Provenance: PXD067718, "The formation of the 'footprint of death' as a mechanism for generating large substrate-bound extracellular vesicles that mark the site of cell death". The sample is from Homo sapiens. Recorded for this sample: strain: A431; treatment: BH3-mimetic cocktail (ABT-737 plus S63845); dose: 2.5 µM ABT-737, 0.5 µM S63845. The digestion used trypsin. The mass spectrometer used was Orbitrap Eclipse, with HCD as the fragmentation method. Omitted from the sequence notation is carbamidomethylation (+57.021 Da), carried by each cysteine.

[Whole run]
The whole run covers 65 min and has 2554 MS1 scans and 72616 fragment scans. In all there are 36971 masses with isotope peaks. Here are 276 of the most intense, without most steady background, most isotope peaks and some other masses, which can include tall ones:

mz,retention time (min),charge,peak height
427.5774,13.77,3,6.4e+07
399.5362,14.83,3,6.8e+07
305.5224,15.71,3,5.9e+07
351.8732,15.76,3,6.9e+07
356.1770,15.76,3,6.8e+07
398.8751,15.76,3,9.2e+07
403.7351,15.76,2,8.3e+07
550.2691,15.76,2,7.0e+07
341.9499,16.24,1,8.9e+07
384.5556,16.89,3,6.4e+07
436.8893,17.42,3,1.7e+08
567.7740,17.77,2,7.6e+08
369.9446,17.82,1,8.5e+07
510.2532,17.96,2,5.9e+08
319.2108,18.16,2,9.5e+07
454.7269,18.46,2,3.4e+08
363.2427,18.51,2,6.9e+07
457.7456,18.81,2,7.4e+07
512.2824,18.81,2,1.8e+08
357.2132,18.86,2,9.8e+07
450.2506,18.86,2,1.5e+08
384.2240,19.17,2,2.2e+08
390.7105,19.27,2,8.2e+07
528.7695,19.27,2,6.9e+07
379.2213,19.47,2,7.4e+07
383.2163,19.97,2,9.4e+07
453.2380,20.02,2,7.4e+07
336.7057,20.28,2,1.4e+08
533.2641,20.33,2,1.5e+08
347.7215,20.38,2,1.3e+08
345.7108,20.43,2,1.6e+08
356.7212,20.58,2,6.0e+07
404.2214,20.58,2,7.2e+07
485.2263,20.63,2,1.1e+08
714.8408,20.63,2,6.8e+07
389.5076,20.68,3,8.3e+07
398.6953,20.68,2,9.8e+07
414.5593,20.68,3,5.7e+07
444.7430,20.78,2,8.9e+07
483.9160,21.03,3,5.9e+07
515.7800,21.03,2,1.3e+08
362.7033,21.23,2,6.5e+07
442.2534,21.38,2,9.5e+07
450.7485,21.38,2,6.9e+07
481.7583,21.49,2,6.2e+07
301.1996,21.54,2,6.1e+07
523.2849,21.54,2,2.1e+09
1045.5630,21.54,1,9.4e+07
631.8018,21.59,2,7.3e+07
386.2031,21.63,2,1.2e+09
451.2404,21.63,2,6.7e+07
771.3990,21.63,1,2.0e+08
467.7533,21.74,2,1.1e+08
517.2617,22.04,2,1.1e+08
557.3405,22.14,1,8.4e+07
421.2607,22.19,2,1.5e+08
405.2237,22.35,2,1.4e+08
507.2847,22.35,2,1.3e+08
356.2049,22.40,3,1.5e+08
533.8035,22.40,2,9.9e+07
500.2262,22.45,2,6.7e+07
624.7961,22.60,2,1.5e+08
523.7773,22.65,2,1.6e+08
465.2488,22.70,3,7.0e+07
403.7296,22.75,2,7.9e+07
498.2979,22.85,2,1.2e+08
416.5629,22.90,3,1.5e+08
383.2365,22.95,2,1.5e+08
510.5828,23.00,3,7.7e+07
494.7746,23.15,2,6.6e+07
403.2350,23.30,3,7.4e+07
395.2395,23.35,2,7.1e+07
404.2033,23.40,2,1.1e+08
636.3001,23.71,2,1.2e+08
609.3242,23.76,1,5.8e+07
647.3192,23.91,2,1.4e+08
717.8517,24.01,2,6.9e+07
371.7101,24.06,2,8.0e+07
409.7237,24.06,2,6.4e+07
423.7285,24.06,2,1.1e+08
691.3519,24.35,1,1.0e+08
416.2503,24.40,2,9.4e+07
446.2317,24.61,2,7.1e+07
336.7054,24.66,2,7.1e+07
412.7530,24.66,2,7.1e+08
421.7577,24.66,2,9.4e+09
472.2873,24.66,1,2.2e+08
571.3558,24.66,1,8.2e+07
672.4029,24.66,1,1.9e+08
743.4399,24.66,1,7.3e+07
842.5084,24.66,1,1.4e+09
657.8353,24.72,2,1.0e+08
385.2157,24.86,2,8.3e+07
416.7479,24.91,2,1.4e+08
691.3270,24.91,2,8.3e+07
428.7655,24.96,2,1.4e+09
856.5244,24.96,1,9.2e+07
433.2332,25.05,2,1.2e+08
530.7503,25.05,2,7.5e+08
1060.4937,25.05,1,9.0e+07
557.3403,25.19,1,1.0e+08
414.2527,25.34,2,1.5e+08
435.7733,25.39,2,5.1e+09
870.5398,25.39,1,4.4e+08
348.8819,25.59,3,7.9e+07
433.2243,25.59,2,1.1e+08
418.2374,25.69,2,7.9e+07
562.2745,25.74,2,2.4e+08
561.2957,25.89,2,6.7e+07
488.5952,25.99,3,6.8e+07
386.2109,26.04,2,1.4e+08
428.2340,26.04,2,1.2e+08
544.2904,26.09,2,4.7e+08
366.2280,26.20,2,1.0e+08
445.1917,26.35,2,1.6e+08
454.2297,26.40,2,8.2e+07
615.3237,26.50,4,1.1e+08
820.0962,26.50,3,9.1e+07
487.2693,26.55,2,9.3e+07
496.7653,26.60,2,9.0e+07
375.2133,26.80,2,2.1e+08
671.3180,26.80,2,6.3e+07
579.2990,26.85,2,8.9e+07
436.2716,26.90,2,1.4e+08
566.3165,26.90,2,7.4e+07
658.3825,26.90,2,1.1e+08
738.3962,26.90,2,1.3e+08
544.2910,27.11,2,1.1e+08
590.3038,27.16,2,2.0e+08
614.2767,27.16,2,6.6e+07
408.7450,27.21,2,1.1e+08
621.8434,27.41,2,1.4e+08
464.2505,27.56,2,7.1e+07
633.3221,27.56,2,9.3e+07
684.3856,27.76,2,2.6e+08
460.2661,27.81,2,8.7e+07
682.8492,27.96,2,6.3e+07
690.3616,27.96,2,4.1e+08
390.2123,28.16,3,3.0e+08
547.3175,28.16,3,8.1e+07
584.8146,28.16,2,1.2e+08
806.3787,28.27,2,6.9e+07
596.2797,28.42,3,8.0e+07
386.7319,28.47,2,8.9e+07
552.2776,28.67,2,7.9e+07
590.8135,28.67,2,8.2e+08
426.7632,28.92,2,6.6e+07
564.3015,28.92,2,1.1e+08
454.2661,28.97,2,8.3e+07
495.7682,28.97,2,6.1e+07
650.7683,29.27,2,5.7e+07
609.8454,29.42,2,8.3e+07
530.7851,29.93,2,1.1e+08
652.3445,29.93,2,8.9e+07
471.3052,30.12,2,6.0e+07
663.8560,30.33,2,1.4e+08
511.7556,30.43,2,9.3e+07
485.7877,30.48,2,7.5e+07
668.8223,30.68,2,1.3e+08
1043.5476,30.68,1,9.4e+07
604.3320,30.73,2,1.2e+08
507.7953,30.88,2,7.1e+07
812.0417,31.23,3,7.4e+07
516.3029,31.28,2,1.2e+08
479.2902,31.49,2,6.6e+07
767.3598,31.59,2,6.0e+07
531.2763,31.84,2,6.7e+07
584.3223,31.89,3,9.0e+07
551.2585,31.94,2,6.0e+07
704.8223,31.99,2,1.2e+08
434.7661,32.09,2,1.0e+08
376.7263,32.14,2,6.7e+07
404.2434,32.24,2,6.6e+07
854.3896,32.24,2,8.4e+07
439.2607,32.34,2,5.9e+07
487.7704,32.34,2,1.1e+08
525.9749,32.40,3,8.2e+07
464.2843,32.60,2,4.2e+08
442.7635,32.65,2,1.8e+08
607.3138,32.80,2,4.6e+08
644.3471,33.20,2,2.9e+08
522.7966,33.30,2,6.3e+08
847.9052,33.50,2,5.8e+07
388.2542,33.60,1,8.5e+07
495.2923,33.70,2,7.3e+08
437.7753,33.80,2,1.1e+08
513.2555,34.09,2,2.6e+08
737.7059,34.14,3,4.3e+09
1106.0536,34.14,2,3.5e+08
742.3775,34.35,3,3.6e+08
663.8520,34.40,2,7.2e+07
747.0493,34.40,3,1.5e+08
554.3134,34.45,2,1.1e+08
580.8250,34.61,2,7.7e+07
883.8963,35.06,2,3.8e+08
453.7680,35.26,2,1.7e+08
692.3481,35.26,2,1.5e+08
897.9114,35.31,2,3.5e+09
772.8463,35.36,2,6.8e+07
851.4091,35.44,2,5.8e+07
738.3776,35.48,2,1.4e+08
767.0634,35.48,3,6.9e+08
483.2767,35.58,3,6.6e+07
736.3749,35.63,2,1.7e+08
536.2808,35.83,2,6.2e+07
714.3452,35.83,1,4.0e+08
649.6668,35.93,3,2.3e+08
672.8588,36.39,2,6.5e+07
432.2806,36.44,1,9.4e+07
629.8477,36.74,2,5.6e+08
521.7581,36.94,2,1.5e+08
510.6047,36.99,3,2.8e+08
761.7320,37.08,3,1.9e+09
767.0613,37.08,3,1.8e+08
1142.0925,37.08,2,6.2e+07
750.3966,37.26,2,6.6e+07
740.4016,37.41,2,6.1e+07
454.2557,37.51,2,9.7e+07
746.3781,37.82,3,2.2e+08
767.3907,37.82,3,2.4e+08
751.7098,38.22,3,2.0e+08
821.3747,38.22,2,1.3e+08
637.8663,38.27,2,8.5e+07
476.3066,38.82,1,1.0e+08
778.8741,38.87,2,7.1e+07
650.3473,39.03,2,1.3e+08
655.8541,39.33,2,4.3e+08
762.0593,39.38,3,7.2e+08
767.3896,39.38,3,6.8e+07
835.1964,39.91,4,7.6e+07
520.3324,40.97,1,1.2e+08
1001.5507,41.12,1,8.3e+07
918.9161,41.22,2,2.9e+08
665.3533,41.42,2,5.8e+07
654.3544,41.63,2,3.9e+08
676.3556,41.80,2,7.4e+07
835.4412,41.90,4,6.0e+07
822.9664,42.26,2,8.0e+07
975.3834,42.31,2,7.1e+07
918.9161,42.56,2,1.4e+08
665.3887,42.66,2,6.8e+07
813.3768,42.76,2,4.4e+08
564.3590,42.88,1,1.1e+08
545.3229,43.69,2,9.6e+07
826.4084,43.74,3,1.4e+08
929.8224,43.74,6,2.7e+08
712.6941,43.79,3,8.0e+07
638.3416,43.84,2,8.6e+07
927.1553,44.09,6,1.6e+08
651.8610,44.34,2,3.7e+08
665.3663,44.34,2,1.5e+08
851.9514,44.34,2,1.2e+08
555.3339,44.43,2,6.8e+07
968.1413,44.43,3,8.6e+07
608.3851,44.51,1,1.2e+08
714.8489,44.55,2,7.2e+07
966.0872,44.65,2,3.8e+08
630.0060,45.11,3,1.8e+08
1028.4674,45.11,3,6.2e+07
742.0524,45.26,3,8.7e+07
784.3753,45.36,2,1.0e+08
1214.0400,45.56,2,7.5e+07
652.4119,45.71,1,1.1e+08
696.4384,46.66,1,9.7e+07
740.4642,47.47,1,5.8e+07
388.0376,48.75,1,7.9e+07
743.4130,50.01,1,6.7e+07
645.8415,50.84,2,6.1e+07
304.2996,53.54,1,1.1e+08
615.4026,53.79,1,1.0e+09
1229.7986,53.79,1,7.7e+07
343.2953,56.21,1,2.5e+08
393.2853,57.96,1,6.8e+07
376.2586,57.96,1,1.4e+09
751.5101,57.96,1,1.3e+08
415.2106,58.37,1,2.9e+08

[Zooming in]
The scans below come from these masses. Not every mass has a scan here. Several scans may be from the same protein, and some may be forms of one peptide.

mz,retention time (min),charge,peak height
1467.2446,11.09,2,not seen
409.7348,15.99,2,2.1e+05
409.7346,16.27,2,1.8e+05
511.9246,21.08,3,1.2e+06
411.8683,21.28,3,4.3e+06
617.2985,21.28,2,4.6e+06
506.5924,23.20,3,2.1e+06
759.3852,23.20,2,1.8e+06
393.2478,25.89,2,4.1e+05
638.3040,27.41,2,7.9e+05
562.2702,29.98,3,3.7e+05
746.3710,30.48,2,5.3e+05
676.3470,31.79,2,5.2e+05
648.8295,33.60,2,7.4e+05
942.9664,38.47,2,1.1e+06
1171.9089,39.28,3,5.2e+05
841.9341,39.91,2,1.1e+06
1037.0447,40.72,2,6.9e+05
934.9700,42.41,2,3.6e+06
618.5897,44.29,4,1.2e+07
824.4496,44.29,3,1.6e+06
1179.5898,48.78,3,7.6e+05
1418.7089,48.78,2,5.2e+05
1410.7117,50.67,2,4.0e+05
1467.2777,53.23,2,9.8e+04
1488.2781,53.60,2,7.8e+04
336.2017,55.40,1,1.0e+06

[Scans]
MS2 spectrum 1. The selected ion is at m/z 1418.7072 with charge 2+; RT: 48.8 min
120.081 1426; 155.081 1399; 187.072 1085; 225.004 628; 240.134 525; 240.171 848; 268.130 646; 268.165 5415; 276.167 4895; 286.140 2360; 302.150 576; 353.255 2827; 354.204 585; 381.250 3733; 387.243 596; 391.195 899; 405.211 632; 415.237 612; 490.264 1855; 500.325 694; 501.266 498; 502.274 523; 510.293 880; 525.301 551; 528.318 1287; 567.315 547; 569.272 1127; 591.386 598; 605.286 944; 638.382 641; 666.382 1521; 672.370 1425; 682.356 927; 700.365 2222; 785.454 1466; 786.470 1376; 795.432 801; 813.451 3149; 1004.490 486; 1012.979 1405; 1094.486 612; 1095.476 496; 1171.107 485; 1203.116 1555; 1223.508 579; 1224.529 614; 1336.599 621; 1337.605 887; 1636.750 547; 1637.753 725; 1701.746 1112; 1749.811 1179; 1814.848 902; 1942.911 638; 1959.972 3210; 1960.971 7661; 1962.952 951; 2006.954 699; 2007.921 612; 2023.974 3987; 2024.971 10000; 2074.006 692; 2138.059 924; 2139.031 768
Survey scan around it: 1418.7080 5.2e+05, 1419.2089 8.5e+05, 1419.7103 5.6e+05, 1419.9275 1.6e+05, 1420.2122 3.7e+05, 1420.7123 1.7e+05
Peptide candidates:
- EGVFPGLIPILNSYLENM[Oxidation]EVDVDTR - 0.90
From: Glutamate--cysteine ligase catalytic subunit (GCLC, P48506)
Explained peaks: 120.081 -> imm F, 187.072 -> b2, 268.130 -> b3-18, 268.165 -> PGL internal, 276.167 -> y2, 286.140 -> b3, 302.150 -> FPG internal, 381.250 -> PGLI internal, 391.195 -> y3, 415.237 -> FPGL internal, 490.264 -> y4, 525.301 -> PILNS internal, 569.272 -> b6-18, 591.386 -> PGLIPI internal, 605.286 -> y5, 672.370 -> a7, 682.356 -> b7-18, 700.365 -> b7, 785.454 -> a8, 795.432 -> b8-18, 813.451 -> b8, 1094.486 -> y9, 1223.508 -> y10, 1336.599 -> y11, 1337.605 -> y11+i, 1636.750 -> y14-64, 1637.753 -> y14-64+i, 1959.972 -> y17-64, 2006.954 -> y17-17, 2023.974 -> y17

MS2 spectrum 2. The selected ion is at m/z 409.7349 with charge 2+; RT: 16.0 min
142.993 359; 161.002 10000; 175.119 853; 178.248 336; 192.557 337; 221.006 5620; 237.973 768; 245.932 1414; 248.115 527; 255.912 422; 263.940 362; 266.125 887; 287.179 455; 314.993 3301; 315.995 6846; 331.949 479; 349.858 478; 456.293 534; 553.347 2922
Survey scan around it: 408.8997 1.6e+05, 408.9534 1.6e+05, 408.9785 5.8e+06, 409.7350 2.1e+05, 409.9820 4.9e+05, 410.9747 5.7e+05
Peptide candidates:
- AGHPPALR - 0.90
From: WD repeat-containing protein 13 (WDR13, Q9H1Z4)
Explained peaks: 175.119 -> y1, 248.115 -> b3-18, 266.125 -> b3, 456.293 -> y4, 553.347 -> y5

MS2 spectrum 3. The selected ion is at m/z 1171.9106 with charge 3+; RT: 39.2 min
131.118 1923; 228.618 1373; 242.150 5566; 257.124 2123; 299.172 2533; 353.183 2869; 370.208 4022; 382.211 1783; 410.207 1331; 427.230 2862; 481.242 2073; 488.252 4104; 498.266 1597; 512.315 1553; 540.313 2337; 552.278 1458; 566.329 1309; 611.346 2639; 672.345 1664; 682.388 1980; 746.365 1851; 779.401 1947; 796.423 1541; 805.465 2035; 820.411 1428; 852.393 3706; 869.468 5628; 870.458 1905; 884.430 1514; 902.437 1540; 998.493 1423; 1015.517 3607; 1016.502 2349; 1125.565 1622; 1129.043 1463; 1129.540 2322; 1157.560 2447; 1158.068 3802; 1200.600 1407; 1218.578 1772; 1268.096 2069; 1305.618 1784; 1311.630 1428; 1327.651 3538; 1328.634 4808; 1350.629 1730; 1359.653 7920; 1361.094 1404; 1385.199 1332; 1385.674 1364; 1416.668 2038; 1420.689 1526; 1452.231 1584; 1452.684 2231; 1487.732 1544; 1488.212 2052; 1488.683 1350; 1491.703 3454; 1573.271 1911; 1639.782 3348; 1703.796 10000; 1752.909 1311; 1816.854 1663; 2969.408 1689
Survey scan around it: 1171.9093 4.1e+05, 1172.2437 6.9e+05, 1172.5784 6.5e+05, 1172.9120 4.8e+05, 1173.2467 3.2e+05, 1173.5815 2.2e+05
Peptide candidates:
- LQQGLAANPSGYGPLTELPDWSYADGRPAPPM[Oxidation]K - 0.99
From: Large ribosomal subunit protein mL52 (MRPL52, Q86TS9)
Explained peaks: 242.150 -> b2, 257.124 -> QQ internal, 299.172 -> QGL internal, 353.183 -> b3-17, 370.208 -> b3, 410.207 -> b4-17, 427.230 -> b4, 488.252 -> y4, 512.315 -> a5, 540.313 -> b5, 611.346 -> b6, 682.388 -> b7, 746.365 -> y13^2, 779.401 -> b8-17, 796.423 -> b8, 805.465 -> y8-64, 852.393 -> y15^2, 869.468 -> y8, 1125.565 -> y21-64^2, 1129.043 -> y20^2, 1129.540 -> y20^2+i, 1157.560 -> y21^2, 1158.068 -> y21^2+i, 1200.600 -> b12, 1218.578 -> y11, 1305.618 -> y12, 1327.651 -> y25-64^2, 1350.629 -> y25-18^2, 1359.653 -> y25^2, 1416.668 -> y26^2, 1420.689 -> b27-18^2, 1491.703 -> y13, 1639.782 -> y15-64, 1703.796 -> y15, 1816.854 -> y16

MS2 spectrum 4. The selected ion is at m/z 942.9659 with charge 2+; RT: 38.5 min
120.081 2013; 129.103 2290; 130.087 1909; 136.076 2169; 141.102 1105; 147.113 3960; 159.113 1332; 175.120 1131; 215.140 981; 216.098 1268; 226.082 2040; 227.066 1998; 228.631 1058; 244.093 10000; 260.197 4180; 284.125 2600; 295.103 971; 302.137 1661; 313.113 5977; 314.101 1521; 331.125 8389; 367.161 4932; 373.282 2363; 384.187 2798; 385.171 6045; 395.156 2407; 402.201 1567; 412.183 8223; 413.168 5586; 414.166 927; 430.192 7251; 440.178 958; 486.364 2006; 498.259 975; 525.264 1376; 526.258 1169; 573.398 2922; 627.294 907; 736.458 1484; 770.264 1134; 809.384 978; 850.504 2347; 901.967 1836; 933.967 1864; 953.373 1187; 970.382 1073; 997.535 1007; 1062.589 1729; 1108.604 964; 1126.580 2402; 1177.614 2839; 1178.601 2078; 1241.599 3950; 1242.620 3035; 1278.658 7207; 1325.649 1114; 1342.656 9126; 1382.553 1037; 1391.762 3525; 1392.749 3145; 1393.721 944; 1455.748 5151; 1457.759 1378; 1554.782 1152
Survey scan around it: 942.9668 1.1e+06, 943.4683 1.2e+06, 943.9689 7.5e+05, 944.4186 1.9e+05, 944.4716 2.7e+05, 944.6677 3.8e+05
Peptide candidates:
- QDSVITDEM[Oxidation]NYSLILK - 0.99
From: Glutamate--cysteine ligase catalytic subunit (GCLC, P48506)
Explained peaks: 129.103 -> y1-18, 130.087 -> y1-17, 136.076 -> imm Y, 147.113 -> y1, 215.140 -> IT internal, 216.098 -> a2, 226.082 -> b2-18, 227.066 -> b2-17, 244.093 -> b2, 260.197 -> y2, 284.125 -> DSV-18 internal, 302.137 -> DSV internal, 313.113 -> b3-18, 314.101 -> b3-17, 331.125 -> b3, 373.282 -> y3, 402.201 -> a4, 412.183 -> b4-18, 413.168 -> b4-17, 430.192 -> b4, 486.364 -> y4, 525.264 -> b5-18, 526.258 -> b5-17, 573.398 -> y5, 627.294 -> b6-17, 736.458 -> y6, 850.504 -> y7, 933.967 -> precursor-18^2, 997.535 -> y8, 1062.589 -> y9-64, 1126.580 -> y9, 1177.614 -> y10-64, 1241.599 -> y10, 1278.658 -> y11-64, 1342.656 -> y11, 1382.553 -> b12-17, 1455.748 -> y12

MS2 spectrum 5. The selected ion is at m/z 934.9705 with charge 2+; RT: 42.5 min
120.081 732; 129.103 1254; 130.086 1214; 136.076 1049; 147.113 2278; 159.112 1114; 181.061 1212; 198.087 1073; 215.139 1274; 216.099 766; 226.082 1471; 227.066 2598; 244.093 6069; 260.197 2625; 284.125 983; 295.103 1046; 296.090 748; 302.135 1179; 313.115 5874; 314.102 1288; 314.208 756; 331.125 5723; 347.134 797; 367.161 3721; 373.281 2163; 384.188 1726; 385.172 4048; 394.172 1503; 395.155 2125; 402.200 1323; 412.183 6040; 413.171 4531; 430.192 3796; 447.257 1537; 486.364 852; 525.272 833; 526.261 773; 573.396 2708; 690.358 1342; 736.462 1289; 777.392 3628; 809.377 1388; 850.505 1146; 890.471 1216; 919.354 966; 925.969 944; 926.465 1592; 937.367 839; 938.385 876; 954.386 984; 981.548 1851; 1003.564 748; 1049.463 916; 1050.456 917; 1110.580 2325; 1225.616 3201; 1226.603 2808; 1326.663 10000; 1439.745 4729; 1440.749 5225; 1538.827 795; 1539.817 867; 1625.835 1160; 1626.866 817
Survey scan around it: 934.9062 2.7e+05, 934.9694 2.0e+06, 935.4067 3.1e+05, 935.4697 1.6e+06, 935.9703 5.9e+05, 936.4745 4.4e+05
Against scan 4, this peptide measures about 15.99 Da lighter. Recurring here: that scan's b4, y1, y2, y3, y4, y5, y6 and y7. Shifted by that mass: that scan's y8 to 981.548, y9 to 1110.580, y10 to 1225.616, y11 to 1326.663, y12 to 1439.745.
Peptide candidates:
- QDSVITDEMNYSLILK - 0.99
From: Glutamate--cysteine ligase catalytic subunit (GCLC, P48506)
Explained peaks: 129.103 -> y1-18, 130.086 -> y1-17, 136.076 -> imm Y, 147.113 -> y1, 215.139 -> IT internal, 216.099 -> a2, 226.082 -> b2-18, 227.066 -> b2-17, 244.093 -> b2, 260.197 -> y2, 284.125 -> DSV-18 internal, 302.135 -> DSV internal, 313.115 -> b3-18, 314.102 -> b3-17, 314.208 -> VIT internal, 331.125 -> b3, 373.281 -> y3, 402.200 -> a4, 412.183 -> b4-18, 413.171 -> b4-17, 430.192 -> b4, 486.364 -> y4, 525.272 -> b5-18, 573.396 -> y5, 736.462 -> y6, 850.505 -> y7, 925.969 -> precursor-18^2, 926.465 -> precursor-17^2, 981.548 -> y8, 1110.580 -> y9, 1225.616 -> y10, 1326.663 -> y11, 1439.745 -> y12, 1440.749 -> y12+i, 1538.827 -> y13, 1539.817 -> y13+i, 1625.835 -> y14

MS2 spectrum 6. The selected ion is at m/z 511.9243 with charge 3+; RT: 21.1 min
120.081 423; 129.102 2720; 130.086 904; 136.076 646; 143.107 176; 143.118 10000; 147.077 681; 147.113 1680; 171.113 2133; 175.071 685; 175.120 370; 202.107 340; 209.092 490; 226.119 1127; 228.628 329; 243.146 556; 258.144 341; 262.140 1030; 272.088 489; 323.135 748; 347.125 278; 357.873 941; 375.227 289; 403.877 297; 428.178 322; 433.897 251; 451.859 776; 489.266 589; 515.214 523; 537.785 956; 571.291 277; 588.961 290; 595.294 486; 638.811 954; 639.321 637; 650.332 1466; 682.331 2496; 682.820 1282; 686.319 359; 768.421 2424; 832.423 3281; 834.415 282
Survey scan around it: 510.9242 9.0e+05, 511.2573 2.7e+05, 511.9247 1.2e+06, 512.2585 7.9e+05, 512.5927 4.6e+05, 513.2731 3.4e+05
Peptide candidates:
- GLSSDNKPM[Oxidation]VNLDK - 0.99
From: SAP domain-containing ribonucleoprotein (SARNP, P82979)
Explained peaks: 129.102 -> y1-18, 130.086 -> y1-17, 143.118 -> a2, 147.077 -> SS-28 internal, 147.113 -> y1, 171.113 -> b2, 175.071 -> SS internal, 243.146 -> NK internal, 258.144 -> b3, 262.140 -> y2, 375.227 -> y3, 489.266 -> y4, 537.785 -> y9^2, 571.291 -> PM[Oxidation]VNL internal, 595.294 -> y10^2, 638.811 -> y11^2, 650.332 -> y12-64^2, 682.331 -> y12^2, 686.319 -> PM[Oxidation]VNLD internal, 768.421 -> y7-64, 832.423 -> y7

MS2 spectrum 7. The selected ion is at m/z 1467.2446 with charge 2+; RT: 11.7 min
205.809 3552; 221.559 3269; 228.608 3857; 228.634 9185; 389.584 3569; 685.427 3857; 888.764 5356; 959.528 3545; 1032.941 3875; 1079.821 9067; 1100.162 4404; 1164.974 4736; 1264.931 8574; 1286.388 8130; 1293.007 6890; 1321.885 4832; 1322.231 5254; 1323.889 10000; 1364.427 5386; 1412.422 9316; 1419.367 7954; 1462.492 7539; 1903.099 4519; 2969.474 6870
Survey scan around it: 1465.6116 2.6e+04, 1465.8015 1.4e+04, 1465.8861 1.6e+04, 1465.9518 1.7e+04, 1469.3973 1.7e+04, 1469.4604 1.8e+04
Peptide candidates: not identified

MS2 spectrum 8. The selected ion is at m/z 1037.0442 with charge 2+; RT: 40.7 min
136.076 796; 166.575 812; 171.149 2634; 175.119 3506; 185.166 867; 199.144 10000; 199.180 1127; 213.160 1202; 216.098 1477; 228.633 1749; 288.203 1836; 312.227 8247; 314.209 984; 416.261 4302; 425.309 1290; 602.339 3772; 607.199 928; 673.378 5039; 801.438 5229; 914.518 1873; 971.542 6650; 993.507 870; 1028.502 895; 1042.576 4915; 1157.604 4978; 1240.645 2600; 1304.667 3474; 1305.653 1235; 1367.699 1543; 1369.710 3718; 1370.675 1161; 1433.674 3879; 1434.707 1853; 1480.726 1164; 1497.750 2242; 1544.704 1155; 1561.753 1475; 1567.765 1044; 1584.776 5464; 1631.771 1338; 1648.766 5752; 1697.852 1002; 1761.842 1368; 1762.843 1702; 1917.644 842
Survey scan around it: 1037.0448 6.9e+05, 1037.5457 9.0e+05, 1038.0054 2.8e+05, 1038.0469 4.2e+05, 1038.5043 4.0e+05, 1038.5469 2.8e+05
Peptide candidates:
- VVLLSQEM[Oxidation]DAGLQAWQLR - 0.99
From: Large ribosomal subunit protein mL52 (MRPL52, Q86TS9)
Explained peaks: 171.149 -> a2, 175.119 -> y1, 185.166 -> VL-28 internal, 199.144 -> b2, 213.160 -> VL internal, 216.098 -> SQ internal, 288.203 -> y2, 312.227 -> b3, 314.209 -> LLS internal, 416.261 -> y3, 425.309 -> b4, 602.339 -> y4, 673.378 -> y5, 801.438 -> y6, 914.518 -> y7, 971.542 -> y8, 1042.576 -> y9, 1157.604 -> y10, 1240.645 -> y11-64, 1433.674 -> y12, 1497.750 -> y13-64, 1544.704 -> y13-17, 1561.753 -> y13, 1584.776 -> y14-64, 1648.766 -> y14, 1697.852 -> y15-64, 1761.842 -> y15, 1762.843 -> y15+i

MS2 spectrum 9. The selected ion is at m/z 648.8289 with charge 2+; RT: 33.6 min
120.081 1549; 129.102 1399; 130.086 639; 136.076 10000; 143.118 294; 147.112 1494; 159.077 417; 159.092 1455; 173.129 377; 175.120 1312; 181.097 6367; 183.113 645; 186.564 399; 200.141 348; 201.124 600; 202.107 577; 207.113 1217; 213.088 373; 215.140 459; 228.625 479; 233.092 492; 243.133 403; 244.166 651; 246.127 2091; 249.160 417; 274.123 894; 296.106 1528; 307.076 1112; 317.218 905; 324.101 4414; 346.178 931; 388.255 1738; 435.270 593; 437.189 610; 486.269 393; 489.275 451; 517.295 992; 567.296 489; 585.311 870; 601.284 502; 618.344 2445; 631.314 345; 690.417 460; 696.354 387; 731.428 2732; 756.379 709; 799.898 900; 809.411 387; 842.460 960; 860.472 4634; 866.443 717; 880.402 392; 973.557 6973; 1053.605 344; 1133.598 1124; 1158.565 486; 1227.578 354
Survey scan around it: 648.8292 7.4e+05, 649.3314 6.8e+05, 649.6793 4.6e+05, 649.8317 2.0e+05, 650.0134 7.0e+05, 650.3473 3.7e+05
Peptide candidates:
- YCLELTEAGLK - 0.99
From: GSK3B-interacting protein (GSKIP, Q9P0R6)
Explained peaks: 129.102 -> y1-18, 130.086 -> y1-17, 136.076 -> imm Y, 147.112 -> y1, 215.140 -> LT internal, 243.133 -> LE internal, 246.127 -> CL-28 internal, 274.123 -> CL internal, 296.106 -> a2, 317.218 -> y3, 324.101 -> b2, 388.255 -> y4, 437.189 -> b3, 517.295 -> y5, 567.296 -> y10^2, 618.344 -> y6, 731.428 -> y7, 842.460 -> y8-18, 860.472 -> y8, 973.557 -> y9

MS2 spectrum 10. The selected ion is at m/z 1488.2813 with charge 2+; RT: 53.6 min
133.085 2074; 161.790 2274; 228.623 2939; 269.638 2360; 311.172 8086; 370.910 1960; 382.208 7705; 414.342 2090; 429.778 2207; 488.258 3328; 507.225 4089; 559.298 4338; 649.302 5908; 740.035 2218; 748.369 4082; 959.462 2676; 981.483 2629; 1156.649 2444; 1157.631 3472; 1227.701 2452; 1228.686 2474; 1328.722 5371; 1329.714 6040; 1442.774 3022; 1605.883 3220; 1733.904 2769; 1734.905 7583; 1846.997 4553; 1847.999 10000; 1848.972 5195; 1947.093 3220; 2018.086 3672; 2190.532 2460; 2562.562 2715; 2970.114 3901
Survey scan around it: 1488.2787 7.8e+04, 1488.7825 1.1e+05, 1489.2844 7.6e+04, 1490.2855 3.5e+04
Peptide candidates:
- [Delta:H(2)C(2)]-VGAGAPVYM[Oxidation]AAVLEYLTAEILELAGNAAR - 0.40
From: Histone H2A type 2-A (H2AC18, Q6FI13) (or a close relative), if the peptide is right
Explained peaks: 311.172 -> b4, 382.208 -> b5, 488.258 -> y5, 507.225 -> PVYM[Oxidation] internal, 559.298 -> y6, 649.302 -> PVYM[Oxidation]AA internal, 959.462 -> b10, 1156.649 -> y11, 1328.722 -> y13, 1733.904 -> y16, 1846.997 -> y17, 1847.999 -> y17+i

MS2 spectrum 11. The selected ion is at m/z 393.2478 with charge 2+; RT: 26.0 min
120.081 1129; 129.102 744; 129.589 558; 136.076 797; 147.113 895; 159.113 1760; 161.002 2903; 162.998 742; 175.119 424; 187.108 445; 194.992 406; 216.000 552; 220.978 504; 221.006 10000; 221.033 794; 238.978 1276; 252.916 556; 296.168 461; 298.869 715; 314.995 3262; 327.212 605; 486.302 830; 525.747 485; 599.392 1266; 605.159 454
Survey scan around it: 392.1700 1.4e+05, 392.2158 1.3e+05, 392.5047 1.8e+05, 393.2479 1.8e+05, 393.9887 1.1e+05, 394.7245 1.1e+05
Peptide candidates:
- SVLTPLR - 0.45
From: Zinc finger CCCH domain-containing protein 11A (ZC3H11A, O75152), if the peptide is right
Explained peaks: 159.113 -> a2, 175.119 -> y1, 187.108 -> b2, 486.302 -> y4, 599.392 -> y5

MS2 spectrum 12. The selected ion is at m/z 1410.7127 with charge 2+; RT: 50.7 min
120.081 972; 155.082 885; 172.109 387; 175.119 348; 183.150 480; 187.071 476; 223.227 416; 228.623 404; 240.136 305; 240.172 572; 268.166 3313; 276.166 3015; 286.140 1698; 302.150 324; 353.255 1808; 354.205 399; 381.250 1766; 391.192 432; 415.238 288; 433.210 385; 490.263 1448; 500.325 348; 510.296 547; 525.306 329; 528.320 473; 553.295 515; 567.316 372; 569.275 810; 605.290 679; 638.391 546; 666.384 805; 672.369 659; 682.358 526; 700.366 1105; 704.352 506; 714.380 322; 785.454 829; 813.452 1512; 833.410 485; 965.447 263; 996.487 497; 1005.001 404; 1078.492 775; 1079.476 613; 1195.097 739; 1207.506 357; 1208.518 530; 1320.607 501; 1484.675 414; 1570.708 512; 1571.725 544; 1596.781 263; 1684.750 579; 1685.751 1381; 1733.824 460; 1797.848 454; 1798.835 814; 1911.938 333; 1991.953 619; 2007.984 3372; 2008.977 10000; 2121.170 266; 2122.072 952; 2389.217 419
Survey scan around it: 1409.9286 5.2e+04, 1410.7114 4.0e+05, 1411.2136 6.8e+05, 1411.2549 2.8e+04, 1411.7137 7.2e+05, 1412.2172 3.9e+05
Compared with scan 1, this peptide measures about 15.99 Da lighter. Shared peaks include scan 1's b2, b3, b7, b8, y2, y3, y4 and y5. Moved by the same mass: that scan's y9 to 1078.492, y11 to 1320.607, y17 to 2007.984.
Peptide candidates:
- EGVFPGLIPILNSYLENMEVDVDTR - 0.99
From: Glutamate--cysteine ligase catalytic subunit (GCLC, P48506)
Explained peaks: 120.081 -> imm F, 175.119 -> y1, 187.071 -> b2, 268.166 -> PGL internal, 276.166 -> y2, 286.140 -> b3, 302.150 -> FPG internal, 381.250 -> PGLI internal, 391.192 -> y3, 433.210 -> b4, 490.263 -> y4, 525.306 -> PILNS internal, 569.275 -> b6-18, 605.290 -> y5, 672.369 -> a7, 682.358 -> b7-18, 700.366 -> b7, 704.352 -> y6, 785.454 -> a8, 813.452 -> b8, 833.410 -> y7, 1078.492 -> y9, 1320.607 -> y11, 1570.708 -> y13, 1684.750 -> y14, 1797.848 -> y15, 2007.984 -> y17

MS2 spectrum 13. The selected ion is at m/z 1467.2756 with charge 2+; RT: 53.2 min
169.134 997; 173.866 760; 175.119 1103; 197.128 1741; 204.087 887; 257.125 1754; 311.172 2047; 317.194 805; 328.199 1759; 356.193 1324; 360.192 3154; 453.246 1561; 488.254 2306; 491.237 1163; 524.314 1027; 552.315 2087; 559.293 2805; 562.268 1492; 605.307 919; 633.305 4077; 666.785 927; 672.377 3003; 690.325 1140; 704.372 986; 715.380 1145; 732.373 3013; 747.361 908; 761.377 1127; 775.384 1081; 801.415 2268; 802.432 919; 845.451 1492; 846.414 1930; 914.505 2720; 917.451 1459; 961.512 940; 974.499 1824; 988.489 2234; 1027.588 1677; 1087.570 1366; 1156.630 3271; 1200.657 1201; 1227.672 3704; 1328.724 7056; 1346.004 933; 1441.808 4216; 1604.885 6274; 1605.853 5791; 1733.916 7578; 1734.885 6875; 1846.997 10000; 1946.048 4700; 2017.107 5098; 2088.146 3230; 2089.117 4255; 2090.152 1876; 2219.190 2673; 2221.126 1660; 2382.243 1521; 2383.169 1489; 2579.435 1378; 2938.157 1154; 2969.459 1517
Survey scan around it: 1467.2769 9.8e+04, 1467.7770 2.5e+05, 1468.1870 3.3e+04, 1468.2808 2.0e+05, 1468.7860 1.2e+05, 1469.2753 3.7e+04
Peptide candidates:
- VGAGAPVYMAAVLEYLTAEILELAGNAAR - 0.99
From: Histone H2A type 2-A (H2AC18, Q6FI13) (or a close relative)
Explained peaks: 169.134 -> PV-28 internal, 175.119 -> y1, 197.128 -> PV internal, 257.125 -> NAA internal, 317.194 -> y3, 328.199 -> a5, 356.193 -> b5, 360.192 -> PVY internal, 453.246 -> b6, 488.254 -> y5, 491.237 -> PVYM internal, 552.315 -> b7, 559.293 -> y6, 562.268 -> PVYMA internal, 633.305 -> PVYMAA internal, 672.377 -> y7, 715.380 -> b8, 801.415 -> y8, 846.414 -> b9, 914.505 -> y9, 917.451 -> b10, 988.489 -> b11, 1027.588 -> y10, 1087.570 -> b12, 1156.630 -> y11, 1200.657 -> b13, 1227.672 -> y12, 1328.724 -> y13, 1441.808 -> y14, 1604.885 -> y15, 1605.853 -> b16, 1733.916 -> y16, 1846.997 -> y17, 1946.048 -> y18, 2017.107 -> y19, 2088.146 -> y20, 2219.190 -> y21, 2382.243 -> y22

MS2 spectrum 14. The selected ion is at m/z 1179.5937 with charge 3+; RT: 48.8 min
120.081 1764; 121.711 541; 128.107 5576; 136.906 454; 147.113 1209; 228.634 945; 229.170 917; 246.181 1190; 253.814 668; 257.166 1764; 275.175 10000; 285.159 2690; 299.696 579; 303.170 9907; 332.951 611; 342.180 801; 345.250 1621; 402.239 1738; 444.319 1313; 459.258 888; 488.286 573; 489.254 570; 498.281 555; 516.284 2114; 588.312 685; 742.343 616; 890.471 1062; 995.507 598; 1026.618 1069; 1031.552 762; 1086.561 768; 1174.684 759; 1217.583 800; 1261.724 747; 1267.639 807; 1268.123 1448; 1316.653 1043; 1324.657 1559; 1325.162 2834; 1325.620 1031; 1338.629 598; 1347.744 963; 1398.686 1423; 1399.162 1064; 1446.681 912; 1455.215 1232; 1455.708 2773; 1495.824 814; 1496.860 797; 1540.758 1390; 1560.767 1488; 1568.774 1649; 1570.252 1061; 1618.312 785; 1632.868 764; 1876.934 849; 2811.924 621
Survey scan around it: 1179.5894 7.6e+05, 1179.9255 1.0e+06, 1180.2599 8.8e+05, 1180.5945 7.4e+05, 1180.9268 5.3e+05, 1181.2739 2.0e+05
Peptide candidates:
- [Acetyl]-LFVGGLNFNTDEQALEDHFSSFGPISEVVVVK - 0.40
From: RNA-binding protein 3 (RBM3, P98179), if the peptide is right
Explained peaks: 120.081 -> imm F, 128.107 -> a1, 147.113 -> y1, 246.181 -> y2, 275.175 -> a2, 285.159 -> b2-18, 303.170 -> b2, 342.180 -> GGLN internal, 345.250 -> y3, 402.239 -> b3, 444.319 -> y4, 459.258 -> b4, 488.286 -> a5, 516.284 -> b5, 890.471 -> b8, 1026.618 -> y10, 1347.744 -> y13

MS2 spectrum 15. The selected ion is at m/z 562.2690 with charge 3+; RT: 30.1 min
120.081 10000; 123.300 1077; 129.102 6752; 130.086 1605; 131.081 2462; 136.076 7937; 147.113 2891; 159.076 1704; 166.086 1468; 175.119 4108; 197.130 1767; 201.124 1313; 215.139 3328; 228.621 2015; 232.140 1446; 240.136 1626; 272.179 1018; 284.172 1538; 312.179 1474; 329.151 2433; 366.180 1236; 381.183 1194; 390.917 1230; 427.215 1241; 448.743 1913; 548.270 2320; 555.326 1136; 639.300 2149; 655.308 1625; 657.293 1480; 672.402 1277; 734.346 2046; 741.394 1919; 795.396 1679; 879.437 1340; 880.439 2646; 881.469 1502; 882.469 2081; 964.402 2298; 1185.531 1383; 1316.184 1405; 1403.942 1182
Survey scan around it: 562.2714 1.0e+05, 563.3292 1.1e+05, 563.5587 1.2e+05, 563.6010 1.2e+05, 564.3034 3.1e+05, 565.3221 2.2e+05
Peptide candidates: unidentified

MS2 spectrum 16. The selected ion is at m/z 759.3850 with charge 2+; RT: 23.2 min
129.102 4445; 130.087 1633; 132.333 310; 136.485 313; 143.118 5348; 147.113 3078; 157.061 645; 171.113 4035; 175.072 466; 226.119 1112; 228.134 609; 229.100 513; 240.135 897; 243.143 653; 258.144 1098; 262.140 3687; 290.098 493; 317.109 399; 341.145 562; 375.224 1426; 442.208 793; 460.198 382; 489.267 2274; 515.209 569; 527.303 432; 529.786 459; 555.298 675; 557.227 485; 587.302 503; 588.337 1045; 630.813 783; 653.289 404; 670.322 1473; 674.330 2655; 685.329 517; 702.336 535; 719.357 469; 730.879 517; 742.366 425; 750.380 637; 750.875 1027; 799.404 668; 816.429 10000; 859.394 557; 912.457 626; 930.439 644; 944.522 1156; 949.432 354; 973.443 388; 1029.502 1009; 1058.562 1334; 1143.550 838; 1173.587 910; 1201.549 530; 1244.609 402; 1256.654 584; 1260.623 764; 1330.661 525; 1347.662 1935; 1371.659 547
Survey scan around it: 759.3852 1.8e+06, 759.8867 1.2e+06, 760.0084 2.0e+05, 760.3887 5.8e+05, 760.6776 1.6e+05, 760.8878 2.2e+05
Compared with scan 6, the neutral mass is about 16.00 Da lighter. Recurring here: scan 6's b2, b3, y1, y2, y3 and y4. Moved by the same mass, divided by the ion's charge: scan 6's y7 to 816.429, y9^2 to 529.786, y10^2 to 587.302, y11^2 to 630.813, y12^2 to 674.330.
Peptide candidates:
- GLSSDNKPMVNLDK - 0.99
From: SAP domain-containing ribonucleoprotein (SARNP, P82979)
Explained peaks: 129.102 -> y1-18, 130.087 -> y1-17, 143.118 -> a2, 147.113 -> y1, 157.061 -> SS-18 internal, 171.113 -> b2, 175.072 -> SS internal, 228.134 -> NL internal, 229.100 -> PM internal, 240.135 -> b3-18, 243.143 -> NK internal, 258.144 -> b3, 262.140 -> y2, 290.098 -> SSD internal, 317.109 -> SDN internal, 375.224 -> y3, 460.198 -> b5, 489.267 -> y4, 529.786 -> y9^2, 555.298 -> PMVNL internal, 557.227 -> b6-17, 587.302 -> y10^2, 588.337 -> y5, 630.813 -> y11^2, 670.322 -> PMVNLD internal, 674.330 -> y12^2, 702.336 -> b7, 730.879 -> y13^2, 750.380 -> precursor-18^2, 750.875 -> precursor-17^2, 799.404 -> b8, 816.429 -> y7, 930.439 -> b9, 944.522 -> y8, 1029.502 -> b10, 1058.562 -> y9, 1143.550 -> b11, 1173.587 -> y10, 1260.623 -> y11, 1347.662 -> y12, 1371.659 -> b13

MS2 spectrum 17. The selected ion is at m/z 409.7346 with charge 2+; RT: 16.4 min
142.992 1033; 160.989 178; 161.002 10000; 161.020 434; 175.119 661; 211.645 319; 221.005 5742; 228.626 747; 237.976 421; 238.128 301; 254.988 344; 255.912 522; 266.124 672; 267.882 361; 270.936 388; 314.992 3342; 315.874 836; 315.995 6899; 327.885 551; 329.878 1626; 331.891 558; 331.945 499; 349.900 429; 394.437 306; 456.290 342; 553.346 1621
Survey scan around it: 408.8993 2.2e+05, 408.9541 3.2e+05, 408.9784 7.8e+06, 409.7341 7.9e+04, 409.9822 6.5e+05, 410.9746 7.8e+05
Same precursor as scan 2 and at about the same time. Recurring here: scan 2's b3, y1, y4 and y5.
Peptide candidates:
- AGHPPALR - 0.90
From: WD repeat-containing protein 13 (WDR13, Q9H1Z4)
Explained peaks: 175.119 -> y1, 238.128 -> a3, 266.124 -> b3, 456.290 -> y4, 553.346 -> y5

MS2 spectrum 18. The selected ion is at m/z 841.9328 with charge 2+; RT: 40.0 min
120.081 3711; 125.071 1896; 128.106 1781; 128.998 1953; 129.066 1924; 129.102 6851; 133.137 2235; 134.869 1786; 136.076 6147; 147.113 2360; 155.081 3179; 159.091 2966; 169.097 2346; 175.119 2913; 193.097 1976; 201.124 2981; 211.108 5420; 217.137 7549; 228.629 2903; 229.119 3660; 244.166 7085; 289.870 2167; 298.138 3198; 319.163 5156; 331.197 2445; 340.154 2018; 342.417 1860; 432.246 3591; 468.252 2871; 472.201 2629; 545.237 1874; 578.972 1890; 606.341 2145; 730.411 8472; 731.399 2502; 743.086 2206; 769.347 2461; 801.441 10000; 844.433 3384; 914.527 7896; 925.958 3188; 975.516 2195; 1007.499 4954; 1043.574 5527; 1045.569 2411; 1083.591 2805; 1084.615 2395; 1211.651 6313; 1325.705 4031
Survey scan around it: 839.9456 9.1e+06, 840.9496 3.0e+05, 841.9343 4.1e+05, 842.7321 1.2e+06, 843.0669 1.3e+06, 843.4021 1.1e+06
Peptide candidates:
- [Acetyl]-VSEGGPAEIAGLQIGDK - 0.80
From: Tax1-binding protein 3 (TAX1BP3, O14907), if the peptide is right
Explained peaks: 129.066 -> AG internal, 129.102 -> y1-18, 147.113 -> y1, 155.081 -> GP internal, 169.097 -> PA internal, 201.124 -> a2, 211.108 -> b2-18, 229.119 -> b2, 298.138 -> PAE internal, 319.163 -> y3, 340.154 -> b3-18, 432.246 -> y4, 472.201 -> b5, 606.341 -> y12^2, 730.411 -> y7, 769.347 -> b8, 801.441 -> y8, 914.527 -> y9, 1043.574 -> y10, 1211.651 -> y12, 1325.705 -> y14

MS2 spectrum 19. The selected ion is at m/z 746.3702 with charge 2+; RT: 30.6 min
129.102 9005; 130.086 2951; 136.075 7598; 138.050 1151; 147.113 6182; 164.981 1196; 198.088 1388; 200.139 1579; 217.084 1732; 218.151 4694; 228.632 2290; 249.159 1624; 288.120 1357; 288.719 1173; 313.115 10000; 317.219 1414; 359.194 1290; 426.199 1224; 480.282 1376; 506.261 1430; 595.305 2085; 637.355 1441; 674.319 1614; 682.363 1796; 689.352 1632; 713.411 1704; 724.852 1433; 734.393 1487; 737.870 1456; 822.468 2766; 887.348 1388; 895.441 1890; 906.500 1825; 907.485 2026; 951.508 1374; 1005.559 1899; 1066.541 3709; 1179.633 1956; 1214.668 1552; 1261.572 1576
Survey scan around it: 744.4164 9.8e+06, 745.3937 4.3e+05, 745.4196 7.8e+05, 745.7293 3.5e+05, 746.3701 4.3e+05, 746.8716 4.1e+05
Peptide candidates:
- [Delta:H(2)C(2)]-NGDLDEVKDYVAK - 0.85
From: Myotrophin (MTPN, P58546)
Explained peaks: 129.102 -> y1-18, 130.086 -> y1-17, 136.075 -> imm Y, 147.113 -> y1, 198.088 -> b2, 200.139 -> y2-18, 218.151 -> y2, 313.115 -> b3, 317.219 -> y3, 426.199 -> b4, 480.282 -> y4, 506.261 -> VKDY internal, 595.305 -> y5, 737.870 -> precursor-17^2, 822.468 -> y7, 951.508 -> y8, 1066.541 -> y9, 1179.633 -> y10

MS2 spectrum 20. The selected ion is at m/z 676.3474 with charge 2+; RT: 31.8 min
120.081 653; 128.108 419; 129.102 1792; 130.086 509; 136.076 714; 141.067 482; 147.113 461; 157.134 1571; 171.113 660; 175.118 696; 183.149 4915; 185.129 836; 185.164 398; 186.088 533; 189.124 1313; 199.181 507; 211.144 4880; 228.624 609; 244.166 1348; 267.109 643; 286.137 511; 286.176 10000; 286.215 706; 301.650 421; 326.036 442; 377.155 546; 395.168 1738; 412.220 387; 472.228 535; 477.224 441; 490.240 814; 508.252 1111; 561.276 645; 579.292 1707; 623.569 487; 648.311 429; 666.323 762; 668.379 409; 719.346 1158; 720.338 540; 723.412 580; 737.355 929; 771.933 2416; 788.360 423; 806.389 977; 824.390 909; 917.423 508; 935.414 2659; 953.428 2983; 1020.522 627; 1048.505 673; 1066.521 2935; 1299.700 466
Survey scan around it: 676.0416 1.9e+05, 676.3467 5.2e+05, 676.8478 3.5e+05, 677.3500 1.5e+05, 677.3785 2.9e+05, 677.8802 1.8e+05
Peptide candidates:
- EHQLASASELPLG - 0.99
From: Protein ZNRD2 (ZNRD2, O60232)
Explained peaks: 157.134 -> LA-28 internal, 171.113 -> y2-18, 183.149 -> LP-28 internal, 185.129 -> LA internal, 189.124 -> y2, 211.144 -> LP internal, 267.109 -> b2, 286.176 -> y3, 377.155 -> b3-18, 395.168 -> b3, 477.224 -> b9^2, 490.240 -> b4-18, 508.252 -> b4, 561.276 -> b5-18, 579.292 -> b5, 648.311 -> b6-18, 666.323 -> b6, 719.346 -> b7-18, 720.338 -> b7-17, 737.355 -> b7, 806.389 -> b8-18, 824.390 -> b8, 935.414 -> b9-18, 953.428 -> b9, 1048.505 -> b10-18, 1066.521 -> b10

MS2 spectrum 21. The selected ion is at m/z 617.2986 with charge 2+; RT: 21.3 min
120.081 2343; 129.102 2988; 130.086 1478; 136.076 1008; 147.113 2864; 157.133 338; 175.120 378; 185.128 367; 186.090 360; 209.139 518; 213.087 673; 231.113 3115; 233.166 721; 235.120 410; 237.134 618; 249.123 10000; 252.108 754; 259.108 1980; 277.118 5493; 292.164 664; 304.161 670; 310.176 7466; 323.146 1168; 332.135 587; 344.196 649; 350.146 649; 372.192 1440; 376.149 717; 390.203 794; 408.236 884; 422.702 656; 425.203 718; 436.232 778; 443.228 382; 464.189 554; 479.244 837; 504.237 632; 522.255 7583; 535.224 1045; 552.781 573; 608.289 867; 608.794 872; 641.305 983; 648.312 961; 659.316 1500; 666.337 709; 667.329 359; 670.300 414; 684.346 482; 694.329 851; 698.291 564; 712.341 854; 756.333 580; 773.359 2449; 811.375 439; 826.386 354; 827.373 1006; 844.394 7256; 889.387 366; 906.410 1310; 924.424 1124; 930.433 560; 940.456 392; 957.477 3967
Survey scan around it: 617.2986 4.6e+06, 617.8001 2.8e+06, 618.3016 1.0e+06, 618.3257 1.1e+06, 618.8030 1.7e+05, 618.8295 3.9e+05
Peptide candidates:
- EFIANHPDYK - 0.99
From: Glutamate--cysteine ligase catalytic subunit (GCLC, P48506)
Explained peaks: 120.081 -> imm F, 129.102 -> y1-18, 130.086 -> y1-17, 136.076 -> imm Y, 147.113 -> y1, 157.133 -> IA-28 internal, 185.128 -> IA internal, 213.087 -> PD internal, 235.120 -> HP internal, 249.123 -> a2, 252.108 -> NH internal, 259.108 -> b2-18, 277.118 -> b2, 292.164 -> y2-18, 310.176 -> y2, 323.146 -> ANH internal, 350.146 -> HPD internal, 372.192 -> b3-18, 376.149 -> PDY internal, 390.203 -> b3, 422.702 -> y7^2, 425.203 -> y3, 436.232 -> IANH internal, 443.228 -> b4-18, 464.189 -> NHPD internal, 479.244 -> y8^2, 522.255 -> y4, 552.781 -> y9^2, 608.289 -> precursor-18^2, 608.794 -> precursor-18^2+i, 641.305 -> y5-18, 659.316 -> y5, 684.346 -> a6, 694.329 -> b6-18, 712.341 -> b6, 756.333 -> y6-17, 773.359 -> y6, 826.386 -> y7-18, 827.373 -> y7-17, 844.394 -> y7, 906.410 -> b8-18, 924.424 -> b8, 940.456 -> y8-17, 957.477 -> y8

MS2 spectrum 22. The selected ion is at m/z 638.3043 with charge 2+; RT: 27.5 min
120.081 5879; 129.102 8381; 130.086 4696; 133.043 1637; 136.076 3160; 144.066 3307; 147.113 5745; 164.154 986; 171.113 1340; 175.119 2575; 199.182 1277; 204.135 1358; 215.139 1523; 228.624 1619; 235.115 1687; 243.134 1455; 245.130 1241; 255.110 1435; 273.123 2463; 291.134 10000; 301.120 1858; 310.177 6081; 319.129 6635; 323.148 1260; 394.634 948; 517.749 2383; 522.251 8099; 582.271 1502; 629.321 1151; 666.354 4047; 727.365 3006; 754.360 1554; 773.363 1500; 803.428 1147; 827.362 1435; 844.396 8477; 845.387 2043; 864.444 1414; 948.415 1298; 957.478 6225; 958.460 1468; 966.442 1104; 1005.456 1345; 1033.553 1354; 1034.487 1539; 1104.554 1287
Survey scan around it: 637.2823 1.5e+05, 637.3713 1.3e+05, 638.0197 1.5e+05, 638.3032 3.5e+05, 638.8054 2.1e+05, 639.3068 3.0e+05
Against scan 21, this peptide measures about 42.01 Da heavier. Shared peaks include that scan's y1, y2, y4, y6, y7 and y8. Moved by the same mass: that scan's b2 to 319.129, b6 to 754.360, b8 to 966.442.
Peptide candidates:
- [Acetyl]-EFIANHPDYK - 0.85
From: Glutamate--cysteine ligase catalytic subunit (GCLC, P48506)
Explained peaks: 120.081 -> imm F, 129.102 -> y1-18, 130.086 -> y1-17, 136.076 -> imm Y, 144.066 -> a1, 147.113 -> y1, 291.134 -> a2, 301.120 -> b2-18, 310.177 -> y2, 319.129 -> b2, 323.148 -> ANH internal, 522.251 -> y4, 754.360 -> b6, 773.363 -> y6, 827.362 -> y7-17, 844.396 -> y7, 948.415 -> b8-18, 957.478 -> y8, 966.442 -> b8, 1104.554 -> y9

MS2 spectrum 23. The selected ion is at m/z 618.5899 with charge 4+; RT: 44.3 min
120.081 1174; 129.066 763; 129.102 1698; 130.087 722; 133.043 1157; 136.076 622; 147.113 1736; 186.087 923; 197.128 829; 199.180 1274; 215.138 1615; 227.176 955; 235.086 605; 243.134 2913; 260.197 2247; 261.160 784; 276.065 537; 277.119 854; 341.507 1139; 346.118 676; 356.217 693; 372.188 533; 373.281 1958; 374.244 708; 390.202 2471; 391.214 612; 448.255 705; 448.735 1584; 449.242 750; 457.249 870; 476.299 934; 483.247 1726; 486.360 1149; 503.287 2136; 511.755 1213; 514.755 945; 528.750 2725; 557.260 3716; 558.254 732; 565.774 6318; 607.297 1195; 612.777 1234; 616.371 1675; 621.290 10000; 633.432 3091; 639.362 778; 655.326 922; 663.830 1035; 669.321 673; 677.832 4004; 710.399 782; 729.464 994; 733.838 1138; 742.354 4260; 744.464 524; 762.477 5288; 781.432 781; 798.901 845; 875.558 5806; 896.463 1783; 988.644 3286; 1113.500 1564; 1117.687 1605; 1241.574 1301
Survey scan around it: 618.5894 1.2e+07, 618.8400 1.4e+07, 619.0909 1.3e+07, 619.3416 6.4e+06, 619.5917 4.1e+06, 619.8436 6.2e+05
Peptide candidates:
- KPLHYAADCGQLEILEFLLLK - 0.99
From: Myotrophin (MTPN, P58546)
Explained peaks: 120.081 -> imm F, 129.102 -> y1-18, 130.087 -> y1-17, 133.043 -> imm C(cam), 136.076 -> imm Y, 147.113 -> y1, 186.087 -> GQ internal, 199.180 -> IL-28 internal, 215.138 -> LE-28 internal, 227.176 -> IL internal, 243.134 -> LE internal, 260.197 -> y2, 261.160 -> FL internal, 276.065 -> DC internal, 277.119 -> EF internal, 346.118 -> CGQ internal, 356.217 -> LEI internal, 373.281 -> y3, 374.244 -> FLL internal, 390.202 -> LEF internal, 448.735 -> b8^2, 476.299 -> b4, 486.360 -> y4, 503.287 -> ILEF internal, 528.750 -> b9^2, 557.260 -> b10^2, 612.777 -> b11-17^2, 621.290 -> b11^2, 633.432 -> y5, 639.362 -> b5, 669.321 -> b12-17^2, 677.832 -> b12^2, 710.399 -> b6, 733.838 -> b13-17^2, 742.354 -> b13^2, 744.464 -> y6-18, 762.477 -> y6, 781.432 -> b7, 798.901 -> b14^2, 875.558 -> y7, 896.463 -> b8, 988.644 -> y8, 1117.687 -> y9, 1241.574 -> b11

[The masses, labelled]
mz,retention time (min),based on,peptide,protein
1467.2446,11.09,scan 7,no label,-
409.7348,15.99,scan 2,AGHPPALR,WDR13
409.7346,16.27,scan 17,AGHPPALR,WDR13
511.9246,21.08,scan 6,GLSSDNKPM[Oxidation]VNLDK,SARNP
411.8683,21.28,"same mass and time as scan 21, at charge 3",EFIANHPDYK,GCLC
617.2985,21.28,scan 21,EFIANHPDYK,GCLC
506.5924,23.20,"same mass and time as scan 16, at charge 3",GLSSDNKPMVNLDK,SARNP
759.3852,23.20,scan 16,GLSSDNKPMVNLDK,SARNP
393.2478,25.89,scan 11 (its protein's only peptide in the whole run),SVLTPLR (only a guess),"ZC3H11A, if the peptide is right (rests on one peptide)"
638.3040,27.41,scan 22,[Acetyl]-EFIANHPDYK,GCLC
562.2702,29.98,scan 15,no label,-
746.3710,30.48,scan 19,[Delta:H(2)C(2)]-NGDLDEVKDYVAK,MTPN
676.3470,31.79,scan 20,EHQLASASELPLG,ZNRD2
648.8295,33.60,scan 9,YCLELTEAGLK,GSKIP
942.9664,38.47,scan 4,QDSVITDEM[Oxidation]NYSLILK,GCLC
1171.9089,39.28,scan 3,LQQGLAANPSGYGPLTELPDWSYADGRPAPPM[Oxidation]K,MRPL52
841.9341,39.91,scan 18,[Acetyl]-VSEGGPAEIAGLQIGDK (uncertain),"TAX1BP3, if the peptide is right"
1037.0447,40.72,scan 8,VVLLSQEM[Oxidation]DAGLQAWQLR,MRPL52
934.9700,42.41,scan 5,QDSVITDEMNYSLILK,GCLC
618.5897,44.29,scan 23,KPLHYAADCGQLEILEFLLLK,MTPN
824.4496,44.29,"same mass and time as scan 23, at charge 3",KPLHYAADCGQLEILEFLLLK,MTPN
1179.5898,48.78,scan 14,[Acetyl]-LFVGGLNFNTDEQALEDHFSSFGPISEVVVVK (only a guess),"RBM3, if the peptide is right"
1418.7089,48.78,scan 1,EGVFPGLIPILNSYLENM[Oxidation]EVDVDTR,GCLC
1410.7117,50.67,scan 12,EGVFPGLIPILNSYLENMEVDVDTR,GCLC
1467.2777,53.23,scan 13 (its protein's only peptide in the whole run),VGAGAPVYMAAVLEYLTAEILELAGNAAR,H2AC18 (or a close relative) (rests on one peptide)
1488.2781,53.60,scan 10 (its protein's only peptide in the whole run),[Delta:H(2)C(2)]-VGAGAPVYM[Oxidation]AAVLEYLTAEILELAGNAAR (only a guess),"H2AC18 (or a close relative), if the peptide is right (rests on one peptide)"
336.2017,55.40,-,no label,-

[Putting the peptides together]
- Scans 1, 4, 5, 12, 21 and 22: 3 peptides of Glutamate--cysteine ligase catalytic subunit (GCLC, P48506). These scans cover residues 528-552 and 579-604 of its 637 residues.
- Scans 3 and 8: 2 peptides of Large ribosomal subunit protein mL52 (MRPL52, Q86TS9). These scans cover residues 29-61 and 77-94 of its 123 residues.
- Scans 19 and 23: 2 peptides of Myotrophin (MTPN, P58546). These scans cover residues 12-24 and 37-57 of its 118 residues.